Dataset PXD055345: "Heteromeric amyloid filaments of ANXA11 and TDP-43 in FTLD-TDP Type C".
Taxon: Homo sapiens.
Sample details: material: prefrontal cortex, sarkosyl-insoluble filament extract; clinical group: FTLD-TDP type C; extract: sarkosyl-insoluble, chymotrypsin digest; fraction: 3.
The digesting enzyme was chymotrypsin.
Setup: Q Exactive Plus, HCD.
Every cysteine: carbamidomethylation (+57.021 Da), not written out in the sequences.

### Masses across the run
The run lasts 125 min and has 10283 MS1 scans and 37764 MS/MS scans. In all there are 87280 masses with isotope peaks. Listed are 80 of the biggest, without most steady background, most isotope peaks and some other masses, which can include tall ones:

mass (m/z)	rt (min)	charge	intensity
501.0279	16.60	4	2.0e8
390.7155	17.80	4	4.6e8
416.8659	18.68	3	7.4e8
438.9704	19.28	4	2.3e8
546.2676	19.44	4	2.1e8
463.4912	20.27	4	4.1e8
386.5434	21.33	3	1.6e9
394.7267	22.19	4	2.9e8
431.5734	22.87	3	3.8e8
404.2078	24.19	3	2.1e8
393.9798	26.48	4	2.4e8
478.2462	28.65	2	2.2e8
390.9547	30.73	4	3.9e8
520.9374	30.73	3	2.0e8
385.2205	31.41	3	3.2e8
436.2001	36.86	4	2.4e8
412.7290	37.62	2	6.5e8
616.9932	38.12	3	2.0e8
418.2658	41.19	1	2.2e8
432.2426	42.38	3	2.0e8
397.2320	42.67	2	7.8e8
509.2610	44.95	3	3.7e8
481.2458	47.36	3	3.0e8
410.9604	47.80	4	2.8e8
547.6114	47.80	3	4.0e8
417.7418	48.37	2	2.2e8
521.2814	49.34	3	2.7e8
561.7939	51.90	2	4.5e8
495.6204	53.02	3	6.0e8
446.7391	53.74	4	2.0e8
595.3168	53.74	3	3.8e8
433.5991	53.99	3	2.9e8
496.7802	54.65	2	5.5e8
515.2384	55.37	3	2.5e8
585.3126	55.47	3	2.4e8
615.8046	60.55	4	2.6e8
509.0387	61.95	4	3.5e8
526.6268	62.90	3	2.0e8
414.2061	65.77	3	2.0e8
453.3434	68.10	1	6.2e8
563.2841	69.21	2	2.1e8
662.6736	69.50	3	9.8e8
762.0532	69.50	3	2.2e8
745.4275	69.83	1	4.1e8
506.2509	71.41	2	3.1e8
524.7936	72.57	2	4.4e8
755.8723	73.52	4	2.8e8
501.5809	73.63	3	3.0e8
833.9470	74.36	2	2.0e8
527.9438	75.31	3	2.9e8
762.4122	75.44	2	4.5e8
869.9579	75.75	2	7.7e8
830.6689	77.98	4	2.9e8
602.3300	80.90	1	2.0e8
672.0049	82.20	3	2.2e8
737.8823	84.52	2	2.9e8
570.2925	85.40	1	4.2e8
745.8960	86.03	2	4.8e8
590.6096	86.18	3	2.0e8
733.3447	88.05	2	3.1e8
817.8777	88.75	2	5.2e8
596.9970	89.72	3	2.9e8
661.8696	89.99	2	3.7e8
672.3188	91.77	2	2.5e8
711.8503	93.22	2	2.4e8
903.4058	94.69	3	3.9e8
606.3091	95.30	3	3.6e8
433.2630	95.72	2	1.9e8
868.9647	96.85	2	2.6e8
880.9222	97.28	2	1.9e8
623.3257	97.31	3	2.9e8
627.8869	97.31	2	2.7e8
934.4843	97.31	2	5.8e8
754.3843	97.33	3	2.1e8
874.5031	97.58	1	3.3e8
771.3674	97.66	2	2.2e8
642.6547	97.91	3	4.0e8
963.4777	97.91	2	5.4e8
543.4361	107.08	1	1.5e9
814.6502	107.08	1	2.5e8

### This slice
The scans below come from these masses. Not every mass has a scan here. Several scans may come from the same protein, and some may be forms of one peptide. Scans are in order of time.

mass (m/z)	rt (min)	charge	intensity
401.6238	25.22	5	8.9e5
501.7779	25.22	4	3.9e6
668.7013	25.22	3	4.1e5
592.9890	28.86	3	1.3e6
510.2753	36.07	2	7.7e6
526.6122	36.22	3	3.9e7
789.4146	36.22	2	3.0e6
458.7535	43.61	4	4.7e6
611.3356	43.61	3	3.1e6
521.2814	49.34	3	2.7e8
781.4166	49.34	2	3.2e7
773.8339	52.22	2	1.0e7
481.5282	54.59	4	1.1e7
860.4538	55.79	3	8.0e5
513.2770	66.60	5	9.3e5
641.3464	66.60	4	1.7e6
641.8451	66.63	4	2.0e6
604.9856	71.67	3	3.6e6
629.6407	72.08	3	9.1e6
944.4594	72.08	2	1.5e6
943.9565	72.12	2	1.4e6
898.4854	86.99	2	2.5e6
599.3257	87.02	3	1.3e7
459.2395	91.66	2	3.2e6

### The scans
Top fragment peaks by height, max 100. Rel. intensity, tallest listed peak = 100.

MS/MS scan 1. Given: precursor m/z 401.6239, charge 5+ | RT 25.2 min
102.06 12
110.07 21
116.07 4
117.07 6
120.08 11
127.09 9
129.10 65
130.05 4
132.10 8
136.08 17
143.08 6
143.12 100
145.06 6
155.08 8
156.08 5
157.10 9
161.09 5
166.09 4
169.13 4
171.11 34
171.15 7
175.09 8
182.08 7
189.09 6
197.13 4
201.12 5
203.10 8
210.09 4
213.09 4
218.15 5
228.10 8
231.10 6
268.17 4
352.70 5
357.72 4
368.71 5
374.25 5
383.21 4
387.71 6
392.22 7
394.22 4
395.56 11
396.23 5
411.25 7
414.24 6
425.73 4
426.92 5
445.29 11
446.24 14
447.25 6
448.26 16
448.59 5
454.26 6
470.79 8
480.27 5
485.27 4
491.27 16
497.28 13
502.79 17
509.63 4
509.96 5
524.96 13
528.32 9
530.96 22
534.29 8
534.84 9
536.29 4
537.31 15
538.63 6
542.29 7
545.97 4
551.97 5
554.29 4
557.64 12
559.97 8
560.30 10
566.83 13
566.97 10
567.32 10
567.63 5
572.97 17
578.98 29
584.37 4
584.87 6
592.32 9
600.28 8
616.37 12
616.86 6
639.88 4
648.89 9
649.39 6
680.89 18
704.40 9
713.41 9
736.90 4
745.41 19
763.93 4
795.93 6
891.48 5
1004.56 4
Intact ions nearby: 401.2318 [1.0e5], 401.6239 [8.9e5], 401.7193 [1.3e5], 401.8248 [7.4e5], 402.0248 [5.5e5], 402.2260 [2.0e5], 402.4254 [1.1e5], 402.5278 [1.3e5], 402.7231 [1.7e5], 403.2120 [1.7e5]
Peak annotations: 374.25 -> y3 +KAR | 445.29 -> y4 +A | 592.32 -> y5 +M[+15.9949] | 891.48 -> y8 +GNK | 446.24 -> y8++ | 1004.56 -> y9 +I | 502.79 -> y9++ | 566.83 -> y10++ +K | 616.37 -> y11++ +V | 411.25 -> y11+++ | 680.89 -> y12++ +E | 454.26 -> y12+++ | 745.41 -> y13++ +E | 497.28 -> y13+++ | 795.93 -> y14++ +T | 530.96 -> y14+++ | 559.97 -> y15+++ +S | 578.98 -> y16+++ +G | 171.11 -> b2 +AV | 528.32 -> y5-CH4SO | 414.24 -> y8-CH4SO++ | 470.79 -> y9-CH4SO++ | 584.37 -> y11-CH4SO++ | 648.89 -> y12-CH4SO++ | 713.41 -> y13-CH4SO++ | 736.90 -> y13-NH3++ | 763.93 -> y14-CH4SO++ | 396.23 -> b5-H2O | 143.12 -> a2 | 102.06 -> E immonium | 560.30 -> y15+++ iso1 | 584.87 -> y11-CH4SO++ iso1
Candidates:
- AVVGSTEEVKIGNKM[+15.9949]AKAR	99%
Source protein: Septin-11 (SEPTIN11, Q9NVA2)

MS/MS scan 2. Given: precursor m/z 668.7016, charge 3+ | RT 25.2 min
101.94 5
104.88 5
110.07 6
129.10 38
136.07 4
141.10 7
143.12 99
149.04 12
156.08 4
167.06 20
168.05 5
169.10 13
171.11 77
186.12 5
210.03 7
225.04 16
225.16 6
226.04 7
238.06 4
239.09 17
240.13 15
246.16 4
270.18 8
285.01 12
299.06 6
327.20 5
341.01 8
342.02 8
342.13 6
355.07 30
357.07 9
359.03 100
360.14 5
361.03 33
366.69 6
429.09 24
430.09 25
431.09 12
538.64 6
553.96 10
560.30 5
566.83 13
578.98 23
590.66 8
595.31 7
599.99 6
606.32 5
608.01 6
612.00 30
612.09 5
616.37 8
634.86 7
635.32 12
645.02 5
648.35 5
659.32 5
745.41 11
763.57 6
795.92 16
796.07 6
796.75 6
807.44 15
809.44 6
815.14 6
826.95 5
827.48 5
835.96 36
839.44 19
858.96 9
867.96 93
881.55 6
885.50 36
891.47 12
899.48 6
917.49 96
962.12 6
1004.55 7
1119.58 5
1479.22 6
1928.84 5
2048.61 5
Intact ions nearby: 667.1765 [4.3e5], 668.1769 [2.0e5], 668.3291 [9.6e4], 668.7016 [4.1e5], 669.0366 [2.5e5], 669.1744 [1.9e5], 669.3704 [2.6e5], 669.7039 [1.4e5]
The same neutral mass as scan 1, at another charge and at about the same time. Shared peaks include that scan's b2, y8, y9, y10++, y11++, y13++, y14++ and y16+++.
Peak annotations: 246.16 -> y2 +AR | 891.47 -> y8 | 1004.55 -> y9 +I | 566.83 -> y10++ +K | 616.37 -> y11++ +V | 745.41 -> y13++ +EE | 795.92 -> y14++ +T | 839.44 -> y15++ +S | 867.96 -> y16++ +G | 578.98 -> y16+++ | 917.49 -> y17++ +V | 612.00 -> y17+++ | 645.02 -> y18+++ +V | 171.11 -> b2 +AV | 270.18 -> b3 +V | 327.20 -> b4 +G | 827.48 -> y8-CH4SO | 835.96 -> y16-CH4SO++ | 858.96 -> y16-H2O++ | 885.50 -> y17-CH4SO++ | 143.12 -> a2 | 342.13 -> int TEE-H2O | 360.14 -> int TEE
Candidates:
- AVVGSTEEVKIGNKM[+15.9949]AKAR	99%
Source protein: Septin-11 (SEPTIN11, Q9NVA2)

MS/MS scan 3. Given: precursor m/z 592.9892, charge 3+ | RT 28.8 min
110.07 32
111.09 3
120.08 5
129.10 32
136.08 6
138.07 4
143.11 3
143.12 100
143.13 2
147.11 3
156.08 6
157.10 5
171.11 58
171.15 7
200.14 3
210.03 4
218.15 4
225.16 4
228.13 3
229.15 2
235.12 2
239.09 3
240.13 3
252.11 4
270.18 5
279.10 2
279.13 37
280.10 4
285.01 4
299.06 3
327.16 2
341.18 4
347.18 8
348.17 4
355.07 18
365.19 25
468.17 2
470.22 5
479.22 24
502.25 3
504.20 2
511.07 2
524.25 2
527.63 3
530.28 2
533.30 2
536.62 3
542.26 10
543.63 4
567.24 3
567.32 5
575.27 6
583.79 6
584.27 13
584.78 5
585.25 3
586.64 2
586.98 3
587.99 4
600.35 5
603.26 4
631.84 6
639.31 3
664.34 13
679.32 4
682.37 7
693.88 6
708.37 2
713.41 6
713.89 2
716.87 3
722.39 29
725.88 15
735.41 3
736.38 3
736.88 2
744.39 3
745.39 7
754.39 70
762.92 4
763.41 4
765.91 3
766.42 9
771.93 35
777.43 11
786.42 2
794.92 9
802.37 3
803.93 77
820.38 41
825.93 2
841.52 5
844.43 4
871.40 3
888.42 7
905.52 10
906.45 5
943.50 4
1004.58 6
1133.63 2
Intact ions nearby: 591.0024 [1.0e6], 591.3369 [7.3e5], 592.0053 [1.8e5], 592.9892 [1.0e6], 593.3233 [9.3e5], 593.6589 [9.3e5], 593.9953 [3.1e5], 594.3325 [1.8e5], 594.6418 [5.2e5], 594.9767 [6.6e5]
Against scan 2, the neutral mass is about 227.14 Da lighter. Recurring here: scan 2's b2 and b3. Shifted by that mass, divided by the ion's charge: scan 2's y8 to 664.34 (y6 here), y9 to 777.43 (y7 here), y13++ to 631.84 (y11++ here), y14++ to 682.37 (y12++ here), y15++ to 725.88 (y13++ here).
Peak annotations: 147.11 -> y1 +K | 218.15 -> y2 +A | 664.34 -> y6 | 777.43 -> y7 +I | 905.52 -> y8 +K | 1004.58 -> y9 +V | 1133.63 -> y10 +E | 567.32 -> y10++ | 631.84 -> y11++ +E | 682.37 -> y12++ +T | 725.88 -> y13++ +S | 754.39 -> y14++ +G | 803.93 -> y15++ +V | 171.11 -> b2 +AV | 270.18 -> b3 +V | 129.10 -> y1-H2O | 200.14 -> y2-H2O | 600.35 -> y6-CH4SO | 841.52 -> y8-CH4SO | 693.88 -> y13-CH4SO++ | 716.87 -> y13-H2O++ | 722.39 -> y14-CH4SO++ | 745.39 -> y14-H2O++ | 771.93 -> y15-CH4SO++ | 794.92 -> y15-H2O++ | 143.12 -> a2 | 586.98 -> prec-H2O+++ | 157.10 -> int VG
Candidates:
- AVVGSTEEVKIGNKM[+15.9949]AK	99%
Source protein: Septin-11 (SEPTIN11, Q9NVA2)

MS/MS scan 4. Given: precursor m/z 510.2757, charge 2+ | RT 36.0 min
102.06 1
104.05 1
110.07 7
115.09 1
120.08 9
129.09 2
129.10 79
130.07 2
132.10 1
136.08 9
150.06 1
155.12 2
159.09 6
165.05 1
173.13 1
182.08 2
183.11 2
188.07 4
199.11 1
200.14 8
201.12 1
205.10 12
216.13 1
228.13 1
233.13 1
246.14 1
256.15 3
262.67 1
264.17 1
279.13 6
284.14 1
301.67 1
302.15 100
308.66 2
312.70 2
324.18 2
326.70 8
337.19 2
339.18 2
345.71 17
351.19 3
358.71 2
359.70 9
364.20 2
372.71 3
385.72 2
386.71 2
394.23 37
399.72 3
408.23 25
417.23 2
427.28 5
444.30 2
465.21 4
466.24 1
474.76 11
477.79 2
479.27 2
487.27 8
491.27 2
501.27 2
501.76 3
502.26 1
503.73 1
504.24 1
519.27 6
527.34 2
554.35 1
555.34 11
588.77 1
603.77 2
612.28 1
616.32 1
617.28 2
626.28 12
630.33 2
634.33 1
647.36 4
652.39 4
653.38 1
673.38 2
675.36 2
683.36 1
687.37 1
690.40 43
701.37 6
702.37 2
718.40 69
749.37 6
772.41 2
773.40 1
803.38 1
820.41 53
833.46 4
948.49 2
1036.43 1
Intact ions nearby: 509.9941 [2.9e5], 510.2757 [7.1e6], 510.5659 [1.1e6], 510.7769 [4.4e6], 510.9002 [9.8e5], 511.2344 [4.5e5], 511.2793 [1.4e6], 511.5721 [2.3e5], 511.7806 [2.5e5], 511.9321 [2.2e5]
Peak annotations: 205.10 -> y1 +W | 302.15 -> y2 +P | 465.21 -> y3 +Y | 749.37 -> y5 +RQ | 820.41 -> y6 +A | 474.76 -> y7++ +K | 200.14 -> b2 +AK | 427.28 -> b4 +AR | 555.34 -> b5 +Q | 718.40 -> b6 +Y | 359.70 -> b6++ | 408.23 -> b7++ +P | 284.14 -> y2-H2O | 803.38 -> y6-NH3 | 466.24 -> y7-NH3++ | 183.11 -> b2-NH3 | 701.37 -> b6-NH3 | 351.19 -> b6-NH3++ | 399.72 -> b7-NH3++ | 527.34 -> a5 | 690.40 -> a6 | 501.27 -> prec-H2O++ | 501.76 -> prec-NH3++ | 519.27 -> int ARQY | 136.08 -> Y immonium | 159.09 -> W immonium
Candidates:
- AKARQYPW	99%
Source protein: Septin-11 (SEPTIN11, Q9NVA2)

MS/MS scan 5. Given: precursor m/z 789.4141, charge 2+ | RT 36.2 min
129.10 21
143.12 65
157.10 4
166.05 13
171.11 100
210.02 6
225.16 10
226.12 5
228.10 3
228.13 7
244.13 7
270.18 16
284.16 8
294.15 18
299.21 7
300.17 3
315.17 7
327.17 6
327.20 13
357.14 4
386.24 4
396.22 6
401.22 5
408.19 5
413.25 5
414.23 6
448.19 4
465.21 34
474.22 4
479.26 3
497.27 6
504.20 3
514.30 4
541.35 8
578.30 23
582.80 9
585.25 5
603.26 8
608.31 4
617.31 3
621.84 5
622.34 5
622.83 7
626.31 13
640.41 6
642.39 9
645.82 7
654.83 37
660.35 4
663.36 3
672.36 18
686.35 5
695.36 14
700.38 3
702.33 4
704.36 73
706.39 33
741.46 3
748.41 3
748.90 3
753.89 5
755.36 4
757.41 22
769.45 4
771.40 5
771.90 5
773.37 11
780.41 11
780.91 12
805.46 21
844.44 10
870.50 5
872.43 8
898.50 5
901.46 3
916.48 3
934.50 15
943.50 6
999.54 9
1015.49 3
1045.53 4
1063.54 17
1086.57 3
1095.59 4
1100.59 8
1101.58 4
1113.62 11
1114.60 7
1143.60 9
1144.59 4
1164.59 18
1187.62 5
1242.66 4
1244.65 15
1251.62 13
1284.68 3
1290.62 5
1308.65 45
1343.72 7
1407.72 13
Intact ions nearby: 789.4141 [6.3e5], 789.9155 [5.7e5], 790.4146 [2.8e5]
Relative to scan 3, this peptide measures about 199.13 Da lighter. The peaks in common include scan 3's b2 and b3. Moved by the same mass: that scan's y6 to 465.21 (y4 here), y7 to 578.30 (y5 here), y8 to 706.39 (y6 here), y9 to 805.46 (y7 here), y10 to 934.50 (y8 here).
Peak annotations: 166.05 -> y1 +M[+15.9949] | 294.15 -> y2 +K | 408.19 -> y3 +N | 465.21 -> y4 +G | 578.30 -> y5 +I | 706.39 -> y6 +K | 805.46 -> y7 +V | 934.50 -> y8 +E | 1063.54 -> y9 +E | 1164.59 -> y10 +T | 582.80 -> y10++ | 1251.62 -> y11 +S | 626.31 -> y11++ | 1308.65 -> y12 +G | 654.83 -> y12++ | 1407.72 -> y13 +V | 704.36 -> y13++ | 753.89 -> y14++ +V | 171.11 -> b2 +AV | 270.18 -> b3 +V | 327.20 -> b4 +G | 414.23 -> b5 +S | 773.37 -> b8 +TEE | 872.43 -> b9 +V | 1113.62 -> b11 +KI | 1284.68 -> b13 +GN | 401.22 -> y4-CH4SO | 448.19 -> y4-NH3 | 514.30 -> y5-CH4SO | 642.39 -> y6-CH4SO | 741.46 -> y7-CH4SO | 870.50 -> y8-CH4SO | 999.54 -> y9-CH4SO | 1045.53 -> y9-H2O | 1100.59 -> y10-CH4SO | 1187.62 -> y11-CH4SO | 617.31 -> y11-H2O++ | 1244.65 -> y12-CH4SO | 622.83 -> y12-CH4SO++ | 645.82 -> y12-H2O++ | 1343.72 -> y13-CH4SO | 672.36 -> y13-CH4SO++ | 695.36 -> y13-H2O++ | 396.22 -> b5-H2O | 497.27 -> b6-H2O | 755.36 -> b8-H2O | 1095.59 -> b11-H2O | 143.12 -> a2 | 299.21 -> a4 | 386.24 -> a5 | 844.44 -> a9 | 757.41 -> prec-CH4SO++ | 780.41 -> prec-H2O++ | 129.10 -> int VG-CO | 157.10 -> int VG | 226.12 -> int VGS-H2O | 244.13 -> int VGS | 300.17 -> int GNK | 413.25 -> int KIGN | 780.91 -> prec-H2O++ iso1
Candidates:
- AVVGSTEEVKIGNKM[+15.9949]	99%
Source protein: Septin-11 (SEPTIN11, Q9NVA2)

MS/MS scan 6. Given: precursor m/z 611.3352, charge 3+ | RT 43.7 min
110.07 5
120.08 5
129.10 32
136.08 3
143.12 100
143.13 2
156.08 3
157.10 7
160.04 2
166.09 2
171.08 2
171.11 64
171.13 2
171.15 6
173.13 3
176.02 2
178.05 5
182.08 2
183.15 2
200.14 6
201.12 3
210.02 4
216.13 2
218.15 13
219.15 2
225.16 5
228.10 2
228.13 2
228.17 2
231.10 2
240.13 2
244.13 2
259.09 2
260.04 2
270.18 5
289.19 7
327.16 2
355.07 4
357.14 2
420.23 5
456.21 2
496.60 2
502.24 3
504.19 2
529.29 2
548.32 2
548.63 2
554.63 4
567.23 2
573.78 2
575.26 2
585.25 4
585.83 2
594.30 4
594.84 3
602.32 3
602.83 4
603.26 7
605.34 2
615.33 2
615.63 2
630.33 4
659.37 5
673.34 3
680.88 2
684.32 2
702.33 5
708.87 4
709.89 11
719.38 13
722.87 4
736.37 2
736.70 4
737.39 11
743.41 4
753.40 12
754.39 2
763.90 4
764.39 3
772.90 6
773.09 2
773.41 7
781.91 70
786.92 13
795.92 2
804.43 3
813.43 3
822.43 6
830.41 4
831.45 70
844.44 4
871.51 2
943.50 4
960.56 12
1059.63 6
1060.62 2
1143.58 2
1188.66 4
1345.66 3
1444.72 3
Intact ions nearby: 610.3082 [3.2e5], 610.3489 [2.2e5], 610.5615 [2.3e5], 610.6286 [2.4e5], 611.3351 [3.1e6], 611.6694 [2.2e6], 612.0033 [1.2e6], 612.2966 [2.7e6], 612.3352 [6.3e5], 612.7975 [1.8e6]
Against scan 3, the neutral mass is about 55.04 Da heavier. Shared peaks include scan 3's b2 and b3. Shifted by that mass, divided by the ion's charge: that scan's y6 to 719.38 (y7 here), y8 to 960.56 (y9 here), y9 to 1059.63 (y10 here), y10 to 1188.66 (y11 here), y10++ to 594.84 (y11++ here).
Peak annotations: 218.15 -> y2 +KA | 289.19 -> y3 +A | 420.23 -> y4 +M | 548.32 -> y5 +K | 719.38 -> y7 +GN | 960.56 -> y9 +KI | 1059.63 -> y10 +V | 1188.66 -> y11 +E | 594.84 -> y11++ | 659.37 -> y12++ +E | 709.89 -> y13++ +T | 753.40 -> y14++ +S | 781.91 -> y15++ +G | 831.45 -> y16++ +V | 554.63 -> y16+++ | 171.11 -> b2 +AV | 270.18 -> b3 +V | 200.14 -> y2-H2O | 201.12 -> y2-NH3 | 772.90 -> y15-H2O++ | 773.41 -> y15-NH3++ | 822.43 -> y16-H2O++ | 763.90 -> b15-NH3++ | 143.12 -> a2 | 605.34 -> prec-H2O+++ | 129.10 -> int VG-CO | 157.10 -> int VG | 228.17 -> int VK | 231.10 -> int TE | 244.13 -> int VGS | 259.09 -> int EE
Candidates:
- AVVGSTEEVKIGNKMAKA	99%
Source protein: Septin-11 (SEPTIN11, Q9NVA2)

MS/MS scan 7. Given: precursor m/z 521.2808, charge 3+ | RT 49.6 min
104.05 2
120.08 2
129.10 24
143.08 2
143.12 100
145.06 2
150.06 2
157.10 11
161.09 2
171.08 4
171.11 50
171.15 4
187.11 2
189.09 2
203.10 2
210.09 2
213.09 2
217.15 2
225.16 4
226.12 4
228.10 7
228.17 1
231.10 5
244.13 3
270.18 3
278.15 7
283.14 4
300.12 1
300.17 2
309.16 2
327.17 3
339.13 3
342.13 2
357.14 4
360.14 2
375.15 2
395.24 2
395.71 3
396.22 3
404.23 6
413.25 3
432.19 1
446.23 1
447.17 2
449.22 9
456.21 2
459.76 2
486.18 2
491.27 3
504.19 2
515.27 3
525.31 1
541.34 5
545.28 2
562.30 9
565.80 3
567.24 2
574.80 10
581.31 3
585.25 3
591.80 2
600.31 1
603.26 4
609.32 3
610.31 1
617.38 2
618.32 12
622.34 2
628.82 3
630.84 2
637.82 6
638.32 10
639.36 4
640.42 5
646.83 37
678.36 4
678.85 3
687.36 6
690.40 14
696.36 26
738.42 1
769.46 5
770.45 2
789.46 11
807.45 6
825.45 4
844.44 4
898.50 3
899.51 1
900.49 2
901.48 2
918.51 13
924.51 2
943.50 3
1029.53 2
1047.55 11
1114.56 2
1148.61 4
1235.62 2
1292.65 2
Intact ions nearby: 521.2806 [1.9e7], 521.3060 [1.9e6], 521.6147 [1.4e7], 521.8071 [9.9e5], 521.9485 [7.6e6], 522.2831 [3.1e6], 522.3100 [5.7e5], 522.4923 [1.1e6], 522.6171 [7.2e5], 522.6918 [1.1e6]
Relative to scan 5, this peptide measures about 15.99 Da lighter. Shared peaks include scan 5's b2 and b3. Moved by the same mass: that scan's y1 to 150.06, y2 to 278.15, y4 to 449.22, y5 to 562.30, y6 to 690.40.
Peak annotations: 150.06 -> y1 +M | 278.15 -> y2 +K | 449.22 -> y4 +GN | 562.30 -> y5 +I | 690.40 -> y6 +K | 789.46 -> y7 +V | 395.24 -> y7++ | 918.51 -> y8 +E | 459.76 -> y8++ | 1047.55 -> y9 +E | 1148.61 -> y10 +T | 574.80 -> y10++ | 618.32 -> y11++ +S | 1292.65 -> y12 +G | 646.83 -> y12++ | 696.36 -> y13++ +V | 171.11 -> b2 +AV | 270.18 -> b3 +V | 432.19 -> y4-NH3 | 545.28 -> y5-NH3 | 900.49 -> y8-H2O | 901.48 -> y8-NH3 | 1029.53 -> y9-H2O | 565.80 -> y10-H2O++ | 609.32 -> y11-H2O++ | 637.82 -> y12-H2O++ | 638.32 -> y12-NH3++ | 687.36 -> y13-H2O++ | 396.22 -> b5-H2O | 143.12 -> a2 | 129.10 -> int VG-CO | 145.06 -> int GS | 157.10 -> int VG | 161.09 -> int ST-CO | 171.08 -> int ST-H2O | 189.09 -> int ST | 203.10 -> int TE-CO | 213.09 -> int TE-H2O | 226.12 -> int VGS-H2O | 228.17 -> int VK | 231.10 -> int TE | 244.13 -> int VGS | 300.17 -> int GNK | 342.13 -> int TEE-H2O | 360.14 -> int TEE | 375.15 -> int GSTE | 413.25 -> int KIGN | 447.17 -> int STEE | 104.05 -> M immonium
Candidates:
- AVVGSTEEVKIGNKM	99%
Source protein: Septin-11 (SEPTIN11, Q9NVA2)

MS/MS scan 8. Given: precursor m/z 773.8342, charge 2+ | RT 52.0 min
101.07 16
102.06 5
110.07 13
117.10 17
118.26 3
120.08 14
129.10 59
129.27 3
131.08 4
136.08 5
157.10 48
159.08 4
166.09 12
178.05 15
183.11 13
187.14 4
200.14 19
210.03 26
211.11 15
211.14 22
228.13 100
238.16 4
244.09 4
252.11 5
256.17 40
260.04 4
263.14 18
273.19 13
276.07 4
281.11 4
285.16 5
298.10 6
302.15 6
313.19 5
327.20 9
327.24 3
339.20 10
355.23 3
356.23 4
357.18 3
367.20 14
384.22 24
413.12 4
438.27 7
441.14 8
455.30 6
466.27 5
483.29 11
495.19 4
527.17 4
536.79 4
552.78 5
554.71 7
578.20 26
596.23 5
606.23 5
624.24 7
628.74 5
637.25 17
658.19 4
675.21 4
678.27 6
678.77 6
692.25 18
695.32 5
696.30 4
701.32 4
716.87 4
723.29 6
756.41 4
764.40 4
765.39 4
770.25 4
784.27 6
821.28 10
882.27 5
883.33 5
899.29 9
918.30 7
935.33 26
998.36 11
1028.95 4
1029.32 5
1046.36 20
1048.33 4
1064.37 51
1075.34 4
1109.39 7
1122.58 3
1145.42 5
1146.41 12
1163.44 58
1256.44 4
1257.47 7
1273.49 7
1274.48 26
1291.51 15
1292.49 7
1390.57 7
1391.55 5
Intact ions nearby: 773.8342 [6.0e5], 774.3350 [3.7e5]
Peak annotations: 166.09 -> y1 +F | 281.11 -> y2 +D | 441.14 -> y3 +C | 578.20 -> y4 +H | 692.25 -> y5 +N | 935.33 -> y7 +NE | 1064.37 -> y8 +E | 1163.44 -> y9 +V | 1291.51 -> y10 +Q | 1390.57 -> y11 +V | 157.10 -> b2 +GV | 256.17 -> b3 +V | 384.22 -> b4 +Q | 483.29 -> b5 +V | 675.21 -> y5-NH3 | 1046.36 -> y8-H2O | 1146.41 -> y9-NH3 | 1273.49 -> y10-H2O | 1274.48 -> y10-NH3 | 637.25 -> y10-H2O++ | 238.16 -> b3-H2O | 367.20 -> b4-NH3 | 466.27 -> b5-NH3 | 129.10 -> a2 | 356.23 -> a4 | 455.30 -> a5 | 200.14 -> int VQ-CO | 228.13 -> int VQ | 244.09 -> int EN | 252.11 -> int NH | 276.07 -> int CD | 298.10 -> int HC | 327.20 -> int VVQ | 357.18 -> int QVE | 413.12 -> int HCD | 527.17 -> int NHCD | 101.07 -> Q immonium | 102.06 -> E immonium | 110.07 -> H immonium | 120.08 -> F immonium
Candidates:
- GVVQVENENHCDF	99%
Source protein: Septin-11 (SEPTIN11, Q9NVA2) (or a close relative)

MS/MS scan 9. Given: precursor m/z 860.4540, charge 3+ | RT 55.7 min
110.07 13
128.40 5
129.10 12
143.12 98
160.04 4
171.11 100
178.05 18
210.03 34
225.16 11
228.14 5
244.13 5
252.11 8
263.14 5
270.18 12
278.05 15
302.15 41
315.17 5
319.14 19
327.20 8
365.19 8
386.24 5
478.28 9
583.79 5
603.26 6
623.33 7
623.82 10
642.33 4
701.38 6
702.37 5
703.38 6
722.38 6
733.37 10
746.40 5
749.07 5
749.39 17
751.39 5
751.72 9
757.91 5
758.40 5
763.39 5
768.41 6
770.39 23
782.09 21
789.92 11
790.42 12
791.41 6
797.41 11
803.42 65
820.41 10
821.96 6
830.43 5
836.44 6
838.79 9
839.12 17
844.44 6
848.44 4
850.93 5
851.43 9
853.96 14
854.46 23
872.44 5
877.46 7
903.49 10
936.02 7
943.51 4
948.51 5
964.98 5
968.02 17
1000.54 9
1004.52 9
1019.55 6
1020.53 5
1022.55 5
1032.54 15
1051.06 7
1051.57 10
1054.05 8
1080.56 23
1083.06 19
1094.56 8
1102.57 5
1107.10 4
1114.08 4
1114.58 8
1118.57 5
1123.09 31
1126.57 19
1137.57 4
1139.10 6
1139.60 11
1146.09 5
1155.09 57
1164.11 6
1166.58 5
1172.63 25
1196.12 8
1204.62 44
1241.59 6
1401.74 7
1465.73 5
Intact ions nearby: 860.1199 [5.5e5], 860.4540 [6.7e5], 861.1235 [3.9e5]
Peak annotations: 302.15 -> y2 +PW | 820.41 -> y6 | 948.51 -> y7 +K | 1019.55 -> y8 +A | 1166.58 -> y9 +M[+15.9949] | 583.79 -> y9++ | 1465.73 -> y12 +GNK | 733.37 -> y12++ | 789.92 -> y13++ +I | 853.96 -> y14++ +K | 903.49 -> y15++ +V | 968.02 -> y16++ +E | 1032.54 -> y17++ +E | 1083.06 -> y18++ +T | 1126.57 -> y19++ +S | 1155.09 -> y20++ +G | 770.39 -> y20+++ | 1204.62 -> y21++ +V | 803.42 -> y21+++ | 836.44 -> y22+++ +V | 171.11 -> b2 +AV | 270.18 -> b3 +V | 327.20 -> b4 +G | 872.44 -> b9 | 1000.54 -> b10 +K | 1139.10 -> b21++ | 1401.74 -> y12-CH4SO | 701.38 -> y12-CH4SO++ | 757.91 -> y13-CH4SO++ | 821.96 -> y14-CH4SO++ | 936.02 -> y16-CH4SO++ | 1051.06 -> y18-CH4SO++ | 1123.09 -> y20-CH4SO++ | 1146.09 -> y20-H2O++ | 1172.63 -> y21-CH4SO++ | 1196.12 -> y21-NH3++ | 143.12 -> a2 | 844.44 -> a9 | 838.79 -> prec-CH4SO+++ | 854.46 -> prec-NH3+++ | 244.13 -> int VGS | 790.42 -> y13++ iso1 | 839.12 -> prec-CH4SO+++ iso1 | 1139.60 -> b21++ iso1
Candidates:
- AVVGSTEEVKIGNKM[+15.9949]AKARQYPW via the M+1 peak	99%
Source protein: Septin-11 (SEPTIN11, Q9NVA2)

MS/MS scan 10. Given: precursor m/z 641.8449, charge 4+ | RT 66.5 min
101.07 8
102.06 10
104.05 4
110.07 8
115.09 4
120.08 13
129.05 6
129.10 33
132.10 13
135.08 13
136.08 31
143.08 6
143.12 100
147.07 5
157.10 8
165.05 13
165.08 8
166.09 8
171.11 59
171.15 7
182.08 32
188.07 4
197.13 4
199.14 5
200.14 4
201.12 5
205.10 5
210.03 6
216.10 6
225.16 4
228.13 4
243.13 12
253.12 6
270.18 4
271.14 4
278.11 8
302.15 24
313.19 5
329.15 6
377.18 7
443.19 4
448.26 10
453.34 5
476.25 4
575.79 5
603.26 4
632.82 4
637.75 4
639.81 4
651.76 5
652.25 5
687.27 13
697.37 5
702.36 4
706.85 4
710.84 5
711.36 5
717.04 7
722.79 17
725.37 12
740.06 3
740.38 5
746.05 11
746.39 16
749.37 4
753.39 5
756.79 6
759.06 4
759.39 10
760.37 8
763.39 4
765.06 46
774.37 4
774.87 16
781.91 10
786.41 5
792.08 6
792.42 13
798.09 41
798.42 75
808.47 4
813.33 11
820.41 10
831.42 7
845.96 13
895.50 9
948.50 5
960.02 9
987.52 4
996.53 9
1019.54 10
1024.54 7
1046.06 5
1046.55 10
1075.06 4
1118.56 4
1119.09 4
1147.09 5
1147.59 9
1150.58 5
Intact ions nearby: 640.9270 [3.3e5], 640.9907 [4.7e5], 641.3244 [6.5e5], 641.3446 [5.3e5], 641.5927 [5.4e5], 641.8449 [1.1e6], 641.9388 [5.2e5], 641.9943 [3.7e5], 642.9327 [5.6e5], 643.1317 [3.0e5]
Peak annotations: 205.10 -> y1 +W | 302.15 -> y2 +P | 749.37 -> y5 +RQY | 820.41 -> y6 +A | 948.50 -> y7 +K | 1019.54 -> y8 +A | 1150.58 -> y9 +M | 575.79 -> y9++ | 725.37 -> y12++ +GNK | 781.91 -> y13++ +I | 845.96 -> y14++ +K | 895.50 -> y15++ +V | 960.02 -> y16++ +E | 1024.54 -> y17++ +E | 1075.06 -> y18++ +T | 717.04 -> y18+++ | 746.05 -> y19+++ +S | 1147.09 -> y20++ +G | 765.06 -> y20+++ | 798.09 -> y21+++ +V | 171.11 -> b2 +AV | 270.18 -> b3 +V | 143.12 -> a2 | 129.10 -> int VG-CO | 157.10 -> int VG | 171.15 -> int VV-CO | 199.14 -> int VV | 200.14 -> int AK | 101.07 -> Q immonium | 102.06 -> E immonium | 104.05 -> M immonium | 136.08 -> Y immonium | 746.39 -> y19+++ iso1 | 798.42 -> y21+++ iso1 | 1147.59 -> y20++ iso1
Candidates:
- AVVGSTEEVKIGNKMAKARQYPW via the M+2 peak	99%
Source protein: Septin-11 (SEPTIN11, Q9NVA2)

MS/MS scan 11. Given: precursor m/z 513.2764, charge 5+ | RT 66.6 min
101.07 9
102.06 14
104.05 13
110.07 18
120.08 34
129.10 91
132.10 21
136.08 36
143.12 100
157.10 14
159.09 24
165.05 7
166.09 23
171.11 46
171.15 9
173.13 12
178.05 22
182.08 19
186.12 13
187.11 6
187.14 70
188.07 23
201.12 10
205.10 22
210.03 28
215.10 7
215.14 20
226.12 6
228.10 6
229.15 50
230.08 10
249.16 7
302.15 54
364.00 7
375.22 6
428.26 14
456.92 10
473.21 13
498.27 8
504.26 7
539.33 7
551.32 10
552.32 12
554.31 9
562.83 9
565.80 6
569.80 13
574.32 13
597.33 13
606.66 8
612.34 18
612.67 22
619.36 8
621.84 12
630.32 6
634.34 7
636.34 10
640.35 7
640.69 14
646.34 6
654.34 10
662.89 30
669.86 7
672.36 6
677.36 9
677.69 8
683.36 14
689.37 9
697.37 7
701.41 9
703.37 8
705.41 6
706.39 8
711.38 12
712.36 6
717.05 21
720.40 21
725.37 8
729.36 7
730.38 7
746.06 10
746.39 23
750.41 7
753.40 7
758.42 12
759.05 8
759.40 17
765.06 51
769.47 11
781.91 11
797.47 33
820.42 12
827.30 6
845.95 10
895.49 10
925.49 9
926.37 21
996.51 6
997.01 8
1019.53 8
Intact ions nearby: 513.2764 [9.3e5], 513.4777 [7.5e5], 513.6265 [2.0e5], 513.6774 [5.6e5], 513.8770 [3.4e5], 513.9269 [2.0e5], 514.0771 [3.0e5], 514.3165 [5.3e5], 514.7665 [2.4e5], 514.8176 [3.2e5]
Against scan 1, the neutral mass is about 558.26 Da heavier. The peaks in common include scan 1's b2. Shifted by that mass, divided by the ion's charge: scan 1's y8++ to 725.37 (y12++ here), y9++ to 781.91 (y13++ here), y10++ to 845.95 (y14++ here), y11++ to 895.49 (y15++ here), y11+++ to 597.33 (y15+++ here).
Peak annotations: 205.10 -> y1 +W | 302.15 -> y2 +P | 725.37 -> y12++ | 781.91 -> y13++ +I | 845.95 -> y14++ +K | 895.49 -> y15++ +V | 597.33 -> y15+++ | 640.35 -> y16+++ +E | 683.36 -> y17+++ +E | 717.05 -> y18+++ +T | 746.06 -> y19+++ +S | 765.06 -> y20+++ +G | 171.11 -> b2 +AV | 143.12 -> a2 | 101.07 -> Q immonium | 102.06 -> E immonium | 104.05 -> M immonium | 136.08 -> Y immonium | 159.09 -> W immonium | 640.69 -> y16+++ iso1 | 746.39 -> y19+++ iso1
Candidates:
- AVVGSTEEVKIGNKMAKARQYPW	99%
Source protein: Septin-11 (SEPTIN11, Q9NVA2)

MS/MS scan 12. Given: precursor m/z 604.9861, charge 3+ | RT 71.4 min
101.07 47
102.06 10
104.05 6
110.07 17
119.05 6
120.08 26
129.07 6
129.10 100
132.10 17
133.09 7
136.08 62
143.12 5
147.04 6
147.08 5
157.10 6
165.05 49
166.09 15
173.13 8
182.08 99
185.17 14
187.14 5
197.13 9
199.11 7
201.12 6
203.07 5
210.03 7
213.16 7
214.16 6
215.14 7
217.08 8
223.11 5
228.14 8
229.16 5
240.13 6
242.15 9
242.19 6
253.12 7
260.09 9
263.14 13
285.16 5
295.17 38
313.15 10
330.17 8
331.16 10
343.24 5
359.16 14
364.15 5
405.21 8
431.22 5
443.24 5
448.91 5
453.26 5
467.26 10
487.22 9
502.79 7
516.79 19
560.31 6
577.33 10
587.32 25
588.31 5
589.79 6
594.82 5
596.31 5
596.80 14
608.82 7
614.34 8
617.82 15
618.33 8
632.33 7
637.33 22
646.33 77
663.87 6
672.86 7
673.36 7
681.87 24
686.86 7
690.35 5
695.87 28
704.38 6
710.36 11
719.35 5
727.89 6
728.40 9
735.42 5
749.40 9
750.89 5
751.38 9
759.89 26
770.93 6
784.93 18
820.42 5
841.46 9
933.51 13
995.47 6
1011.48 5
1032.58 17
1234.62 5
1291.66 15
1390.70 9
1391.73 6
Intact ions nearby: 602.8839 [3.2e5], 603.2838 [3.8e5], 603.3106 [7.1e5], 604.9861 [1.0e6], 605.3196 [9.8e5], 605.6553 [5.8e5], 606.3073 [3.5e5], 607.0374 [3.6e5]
Peak annotations: 182.08 -> y1 +Y | 295.17 -> y2 +I | 820.42 -> b7 | 933.51 -> b8 +L | 467.26 -> b8++ | 1032.58 -> b9 +V | 516.79 -> b9++ | 560.31 -> b10++ +S | 1234.62 -> b11 +N[+0.9840] | 617.82 -> b11++ | 1291.66 -> b12 +G | 646.33 -> b12++ | 695.87 -> b13++ +V | 759.89 -> b14++ +Q | 405.21 -> y3-H2O | 199.11 -> b2-NH3 | 587.32 -> b5-NH3 | 608.82 -> b11-H2O++ | 637.33 -> b12-H2O++ | 686.86 -> b13-H2O++ | 750.89 -> b14-H2O++ | 751.38 -> b14-NH3++ | 129.10 -> int GV-CO | 157.10 -> int GV | 185.17 -> int LV-CO | 203.07 -> int SN[+0.9840] | 213.16 -> int LV | 214.16 -> int QI-CO | 217.08 -> int SE | 228.14 -> int VQ | 242.15 -> int QI | 242.19 -> int KI | 260.09 -> int SN[+0.9840]G | 285.16 -> int GVQ | 330.17 -> int SEL | 359.16 -> int VSN[+0.9840]G | 101.07 -> Q immonium | 102.06 -> E immonium | 104.05 -> M immonium | 136.08 -> Y immonium
Candidates:
- KSKIM[+15.9949]SELVSN[+0.9840]GVQIY	98%
Source protein: Septin-11 (SEPTIN11, Q9NVA2)

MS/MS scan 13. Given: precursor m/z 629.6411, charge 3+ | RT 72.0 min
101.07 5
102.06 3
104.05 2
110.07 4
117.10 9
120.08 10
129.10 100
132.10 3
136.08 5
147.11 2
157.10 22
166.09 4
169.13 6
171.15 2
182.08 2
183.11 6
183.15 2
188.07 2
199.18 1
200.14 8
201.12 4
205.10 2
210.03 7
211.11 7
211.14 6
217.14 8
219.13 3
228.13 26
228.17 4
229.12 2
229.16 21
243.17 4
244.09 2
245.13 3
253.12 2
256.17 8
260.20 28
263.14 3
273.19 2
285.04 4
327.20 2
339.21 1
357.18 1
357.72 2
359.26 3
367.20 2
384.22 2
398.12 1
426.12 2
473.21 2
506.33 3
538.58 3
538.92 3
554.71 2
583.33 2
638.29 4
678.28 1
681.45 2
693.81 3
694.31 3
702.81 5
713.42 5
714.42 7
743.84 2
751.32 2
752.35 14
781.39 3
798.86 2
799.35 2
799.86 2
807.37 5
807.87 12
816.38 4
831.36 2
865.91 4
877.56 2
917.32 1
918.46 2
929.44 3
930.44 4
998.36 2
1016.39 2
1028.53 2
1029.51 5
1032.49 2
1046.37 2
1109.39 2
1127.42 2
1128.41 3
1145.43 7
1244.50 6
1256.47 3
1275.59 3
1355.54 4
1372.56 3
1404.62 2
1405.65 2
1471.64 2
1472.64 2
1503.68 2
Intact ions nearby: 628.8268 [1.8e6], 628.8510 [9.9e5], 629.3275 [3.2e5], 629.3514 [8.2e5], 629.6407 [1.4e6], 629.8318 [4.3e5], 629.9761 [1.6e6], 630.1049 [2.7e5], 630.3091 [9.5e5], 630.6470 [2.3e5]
Compared with scan 8, this peptide measures about 340.25 Da heavier. Recurring here: scan 8's b2, b3 and b4. Moved by the same mass: scan 8's y1 to 506.33 (y4 here), y3 to 781.39 (y6 here), y4 to 918.46 (y7 here), y5 to 1032.49 (y8 here), y7 to 1275.59 (y10 here).
Peak annotations: 132.10 -> y1 +L | 260.20 -> y2 +K | 359.26 -> y3 +V | 506.33 -> y4 +F | 781.39 -> y6 +CD | 918.46 -> y7 +H | 1032.49 -> y8 +N | 1275.59 -> y10 +NE | 638.29 -> y10++ | 1404.62 -> y11 +E | 702.81 -> y11++ | 1503.68 -> y12 +V | 752.35 -> y12++ | 816.38 -> y13++ +Q | 865.91 -> y14++ +V | 157.10 -> b2 +GV | 256.17 -> b3 +V | 384.22 -> b4 +Q | 243.17 -> y2-NH3 | 693.81 -> y11-H2O++ | 694.31 -> y11-NH3++ | 743.84 -> y12-NH3++ | 807.37 -> y13-H2O++ | 807.87 -> y13-NH3++ | 367.20 -> b4-NH3 | 129.10 -> a2 | 228.17 -> a3 | 200.14 -> int VQ-CO | 201.12 -> int VE-CO | 211.11 -> int VE-H2O | 228.13 -> int VQ | 229.12 -> int VE | 244.09 -> int EN | 327.20 -> int VVQ | 357.18 -> int QVE | 101.07 -> Q immonium | 102.06 -> E immonium | 110.07 -> H immonium | 120.08 -> F immonium
Candidates:
- GVVQVENENHCDFVKL	99%
Source protein: Septin-11 (SEPTIN11, Q9NVA2) (or a close relative)

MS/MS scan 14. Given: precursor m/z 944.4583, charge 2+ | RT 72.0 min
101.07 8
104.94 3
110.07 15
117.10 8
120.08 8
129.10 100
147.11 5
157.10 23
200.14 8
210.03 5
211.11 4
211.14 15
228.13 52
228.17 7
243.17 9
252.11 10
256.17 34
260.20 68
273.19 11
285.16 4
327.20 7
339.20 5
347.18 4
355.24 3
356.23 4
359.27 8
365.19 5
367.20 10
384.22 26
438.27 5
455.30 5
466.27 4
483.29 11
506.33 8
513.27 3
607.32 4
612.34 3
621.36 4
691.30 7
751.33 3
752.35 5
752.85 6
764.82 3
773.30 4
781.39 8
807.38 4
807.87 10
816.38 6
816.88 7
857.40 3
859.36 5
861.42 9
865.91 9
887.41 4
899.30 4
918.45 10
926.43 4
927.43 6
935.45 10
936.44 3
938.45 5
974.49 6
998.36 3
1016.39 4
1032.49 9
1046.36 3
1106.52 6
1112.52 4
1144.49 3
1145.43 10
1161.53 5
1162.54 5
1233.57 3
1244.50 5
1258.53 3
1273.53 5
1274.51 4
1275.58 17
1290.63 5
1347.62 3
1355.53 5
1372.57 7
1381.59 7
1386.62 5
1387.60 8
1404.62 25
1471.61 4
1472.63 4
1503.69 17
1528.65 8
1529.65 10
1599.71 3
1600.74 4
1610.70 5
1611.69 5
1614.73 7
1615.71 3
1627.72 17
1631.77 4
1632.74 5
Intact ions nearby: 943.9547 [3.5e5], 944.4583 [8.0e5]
Peak annotations: 260.20 -> y2 +KL | 359.27 -> y3 +V | 506.33 -> y4 +F | 621.36 -> y5 +D | 781.39 -> y6 +C | 918.45 -> y7 +H | 1032.49 -> y8 +N | 1161.53 -> y9 +E | 1275.58 -> y10 +N | 1404.62 -> y11 +E | 1503.69 -> y12 +V | 752.35 -> y12++ | 816.38 -> y13++ +Q | 865.91 -> y14++ +V | 157.10 -> b2 +GV | 256.17 -> b3 +V | 384.22 -> b4 +Q | 483.29 -> b5 +V | 612.34 -> b6 +E | 1106.52 -> b10 | 1381.59 -> b12 +CD | 1528.65 -> b13 +F | 764.82 -> b13++ | 1627.72 -> b14 +V | 243.17 -> y2-NH3 | 1386.62 -> y11-H2O | 1387.60 -> y11-NH3 | 1614.73 -> y13-NH3 | 807.38 -> y13-H2O++ | 807.87 -> y13-NH3++ | 857.40 -> y14-NH3++ | 367.20 -> b4-NH3 | 466.27 -> b5-NH3 | 1610.70 -> b14-NH3 | 129.10 -> a2 | 228.17 -> a3 | 356.23 -> a4 | 455.30 -> a5 | 935.45 -> prec-NH3++ | 200.14 -> int VQ-CO | 228.13 -> int VQ | 252.11 -> int NH | 327.20 -> int VVQ | 101.07 -> Q immonium | 110.07 -> H immonium | 120.08 -> F immonium | 752.85 -> y12++ iso1 | 816.88 -> y13++ iso1 | 1529.65 -> b13 iso1
Candidates:
- GVVQVENENHCDFVKL via the M+1 peak	99%
Source protein: Septin-11 (SEPTIN11, Q9NVA2) (or a close relative)

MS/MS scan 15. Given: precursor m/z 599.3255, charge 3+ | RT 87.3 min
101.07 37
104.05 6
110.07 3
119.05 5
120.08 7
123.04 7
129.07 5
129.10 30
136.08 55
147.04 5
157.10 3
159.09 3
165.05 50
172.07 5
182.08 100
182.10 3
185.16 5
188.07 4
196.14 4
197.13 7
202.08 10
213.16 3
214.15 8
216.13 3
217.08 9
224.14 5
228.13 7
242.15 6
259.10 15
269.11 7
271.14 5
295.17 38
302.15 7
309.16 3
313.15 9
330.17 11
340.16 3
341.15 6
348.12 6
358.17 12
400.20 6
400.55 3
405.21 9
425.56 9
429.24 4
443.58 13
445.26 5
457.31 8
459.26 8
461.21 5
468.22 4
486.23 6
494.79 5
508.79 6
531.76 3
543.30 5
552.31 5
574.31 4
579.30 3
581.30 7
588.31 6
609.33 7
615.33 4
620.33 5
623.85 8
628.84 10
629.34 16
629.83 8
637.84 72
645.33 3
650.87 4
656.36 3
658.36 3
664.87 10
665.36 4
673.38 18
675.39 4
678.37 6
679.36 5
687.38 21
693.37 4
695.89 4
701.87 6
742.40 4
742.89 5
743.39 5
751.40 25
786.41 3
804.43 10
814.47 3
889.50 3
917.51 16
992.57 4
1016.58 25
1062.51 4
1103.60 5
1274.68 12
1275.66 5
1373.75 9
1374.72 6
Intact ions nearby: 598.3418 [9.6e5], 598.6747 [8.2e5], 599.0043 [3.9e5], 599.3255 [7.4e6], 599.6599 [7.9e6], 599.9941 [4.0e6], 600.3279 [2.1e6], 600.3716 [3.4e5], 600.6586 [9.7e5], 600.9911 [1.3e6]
Compared with scan 12, this peptide measures about 16.98 Da lighter. Shared peaks include that scan's y1 and y2. Moved by the same mass, divided by the ion's charge: that scan's b11++ to 609.33, b12 to 1274.68, b12++ to 637.84, b13++ to 687.38, b14++ to 751.40.
Peak annotations: 182.08 -> y1 +Y | 295.17 -> y2 +I | 216.13 -> b2 +KS | 457.31 -> b4 +KI | 675.39 -> b6 +MS | 804.43 -> b7 +E | 917.51 -> b8 +L | 459.26 -> b8++ | 1016.58 -> b9 +V | 508.79 -> b9++ | 552.31 -> b10++ +S | 609.33 -> b11++ +N | 1274.68 -> b12 +G | 637.84 -> b12++ | 1373.75 -> b13 +V | 687.38 -> b13++ | 751.40 -> b14++ +Q | 405.21 -> y3-H2O | 658.36 -> b6-NH3 | 786.41 -> b7-H2O | 543.30 -> b10-H2O++ | 628.84 -> b12-H2O++ | 629.34 -> b12-NH3++ | 678.37 -> b13-H2O++ | 742.40 -> b14-H2O++ | 742.89 -> b14-NH3++ | 129.10 -> int GV-CO | 157.10 -> int GV | 172.07 -> int NG | 185.16 -> int LV-CO | 202.08 -> int SN | 213.16 -> int LV | 214.15 -> int QI-CO | 217.08 -> int SE | 228.13 -> int VQ | 242.15 -> int QI | 259.10 -> int SNG | 271.14 -> int NGV | 330.17 -> int SEL | 348.12 -> int MSE | 358.17 -> int VSNG | 461.21 -> int IMSE | 101.07 -> Q immonium | 104.05 -> M immonium | 136.08 -> Y immonium | 743.39 -> b14-NH3++ iso1
Candidates:
- KSKIMSELVSNGVQIY	99%
Source protein: Septin-11 (SEPTIN11, Q9NVA2)

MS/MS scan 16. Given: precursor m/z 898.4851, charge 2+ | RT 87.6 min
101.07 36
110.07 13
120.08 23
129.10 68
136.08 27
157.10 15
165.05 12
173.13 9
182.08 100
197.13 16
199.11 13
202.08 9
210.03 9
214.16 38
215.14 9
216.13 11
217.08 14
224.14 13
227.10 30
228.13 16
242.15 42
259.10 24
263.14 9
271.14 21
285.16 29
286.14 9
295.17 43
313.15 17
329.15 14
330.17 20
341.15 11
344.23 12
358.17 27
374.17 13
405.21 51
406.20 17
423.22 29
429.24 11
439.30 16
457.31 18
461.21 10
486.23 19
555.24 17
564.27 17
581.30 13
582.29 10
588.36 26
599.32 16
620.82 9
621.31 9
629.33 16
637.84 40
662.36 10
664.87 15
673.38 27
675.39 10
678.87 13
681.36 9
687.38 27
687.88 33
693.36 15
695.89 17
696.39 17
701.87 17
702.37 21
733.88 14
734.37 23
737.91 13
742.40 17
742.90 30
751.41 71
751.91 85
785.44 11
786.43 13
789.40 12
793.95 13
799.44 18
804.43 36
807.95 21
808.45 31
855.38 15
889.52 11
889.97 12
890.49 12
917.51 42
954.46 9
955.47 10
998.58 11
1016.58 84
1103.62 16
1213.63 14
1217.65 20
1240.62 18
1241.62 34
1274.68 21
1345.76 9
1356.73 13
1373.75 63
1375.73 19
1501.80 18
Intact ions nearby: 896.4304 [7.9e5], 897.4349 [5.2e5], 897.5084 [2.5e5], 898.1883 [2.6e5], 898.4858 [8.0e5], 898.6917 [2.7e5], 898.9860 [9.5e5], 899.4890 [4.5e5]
The same neutral mass as scan 15, at another charge and at about the same time. Recurring here: that scan's b9, b12, b12++, b13, b13++, b14++, y1 and y2.
Peak annotations: 182.08 -> y1 +Y | 295.17 -> y2 +I | 423.22 -> y3 +Q | 693.36 -> y6 +NGV | 216.13 -> b2 +KS | 344.23 -> b3 +K | 457.31 -> b4 +I | 588.36 -> b5 +M | 675.39 -> b6 +S | 804.43 -> b7 +E | 917.51 -> b8 +L | 1016.58 -> b9 +V | 1103.62 -> b10 +S | 1217.65 -> b11 +N | 1274.68 -> b12 +G | 637.84 -> b12++ | 1373.75 -> b13 +V | 687.38 -> b13++ | 1501.80 -> b14 +Q | 751.41 -> b14++ | 807.95 -> b15++ +I | 405.21 -> y3-H2O | 406.20 -> y3-NH3 | 199.11 -> b2-NH3 | 439.30 -> b4-H2O | 786.43 -> b7-H2O | 998.58 -> b9-H2O | 629.33 -> b12-NH3++ | 1356.73 -> b13-NH3 | 678.87 -> b13-NH3++ | 742.40 -> b14-H2O++ | 742.90 -> b14-NH3++ | 799.44 -> b15-NH3++ | 889.52 -> a8 | 1345.76 -> a13 | 889.97 -> prec-NH3++ | 129.10 -> int GV-CO | 157.10 -> int GV | 202.08 -> int SN | 214.16 -> int QI-CO | 217.08 -> int SE | 228.13 -> int VQ | 242.15 -> int QI | 259.10 -> int SNG | 271.14 -> int NGV | 285.16 -> int GVQ | 358.17 -> int VSNG | 429.24 -> int SELV | 461.21 -> int IMSE | 101.07 -> Q immonium | 136.08 -> Y immonium | 687.88 -> b13++ iso1 | 751.91 -> b14++ iso1 | 808.45 -> b15++ iso1
Candidates:
- KSKIMSELVSNGVQIY	99%
Source protein: Septin-11 (SEPTIN11, Q9NVA2)

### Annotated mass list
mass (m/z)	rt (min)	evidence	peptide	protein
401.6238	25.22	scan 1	AVVGSTEEVKIGNKM[+15.9949]AKAR	SEPTIN11
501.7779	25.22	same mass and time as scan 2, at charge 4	AVVGSTEEVKIGNKM[+15.9949]AKAR	SEPTIN11
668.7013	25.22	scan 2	AVVGSTEEVKIGNKM[+15.9949]AKAR	SEPTIN11
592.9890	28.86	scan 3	AVVGSTEEVKIGNKM[+15.9949]AK	SEPTIN11
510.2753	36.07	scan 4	AKARQYPW	SEPTIN11
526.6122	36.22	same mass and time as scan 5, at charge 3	AVVGSTEEVKIGNKM[+15.9949]	SEPTIN11
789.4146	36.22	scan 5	AVVGSTEEVKIGNKM[+15.9949]	SEPTIN11
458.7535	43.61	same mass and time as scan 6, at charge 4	AVVGSTEEVKIGNKMAKA	SEPTIN11
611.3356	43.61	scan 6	AVVGSTEEVKIGNKMAKA	SEPTIN11
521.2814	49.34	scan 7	AVVGSTEEVKIGNKM	SEPTIN11
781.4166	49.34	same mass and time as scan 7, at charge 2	AVVGSTEEVKIGNKM	SEPTIN11
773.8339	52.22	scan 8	GVVQVENENHCDF	SEPTIN11 (or a close relative)
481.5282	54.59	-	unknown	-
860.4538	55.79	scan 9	AVVGSTEEVKIGNKM[+15.9949]AKARQYPW via the M+1 peak	SEPTIN11
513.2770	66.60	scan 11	AVVGSTEEVKIGNKMAKARQYPW	SEPTIN11
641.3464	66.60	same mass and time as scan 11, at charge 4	AVVGSTEEVKIGNKMAKARQYPW	SEPTIN11
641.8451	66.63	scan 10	AVVGSTEEVKIGNKMAKARQYPW via the M+2 peak	SEPTIN11
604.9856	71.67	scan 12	KSKIM[+15.9949]SELVSN[+0.9840]GVQIY	SEPTIN11
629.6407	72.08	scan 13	GVVQVENENHCDFVKL	SEPTIN11 (or a close relative)
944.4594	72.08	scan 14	GVVQVENENHCDFVKL via the M+1 peak	SEPTIN11 (or a close relative)
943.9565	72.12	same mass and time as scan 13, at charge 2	GVVQVENENHCDFVKL	SEPTIN11 (or a close relative)
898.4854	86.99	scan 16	KSKIMSELVSNGVQIY	SEPTIN11
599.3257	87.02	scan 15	KSKIMSELVSNGVQIY	SEPTIN11
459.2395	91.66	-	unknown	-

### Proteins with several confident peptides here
- Scans 1, 2, 3, 4, 5, 6, 7, 8, 9, 10, 11, 12, 13, 14, 15 and 16: 9 peptides of Septin-11 (SEPTIN11, Q9NVA2). These scans cover residues 197-212 and 235-273 of its 429 residues. 2 of the peptides could also come from a close relative.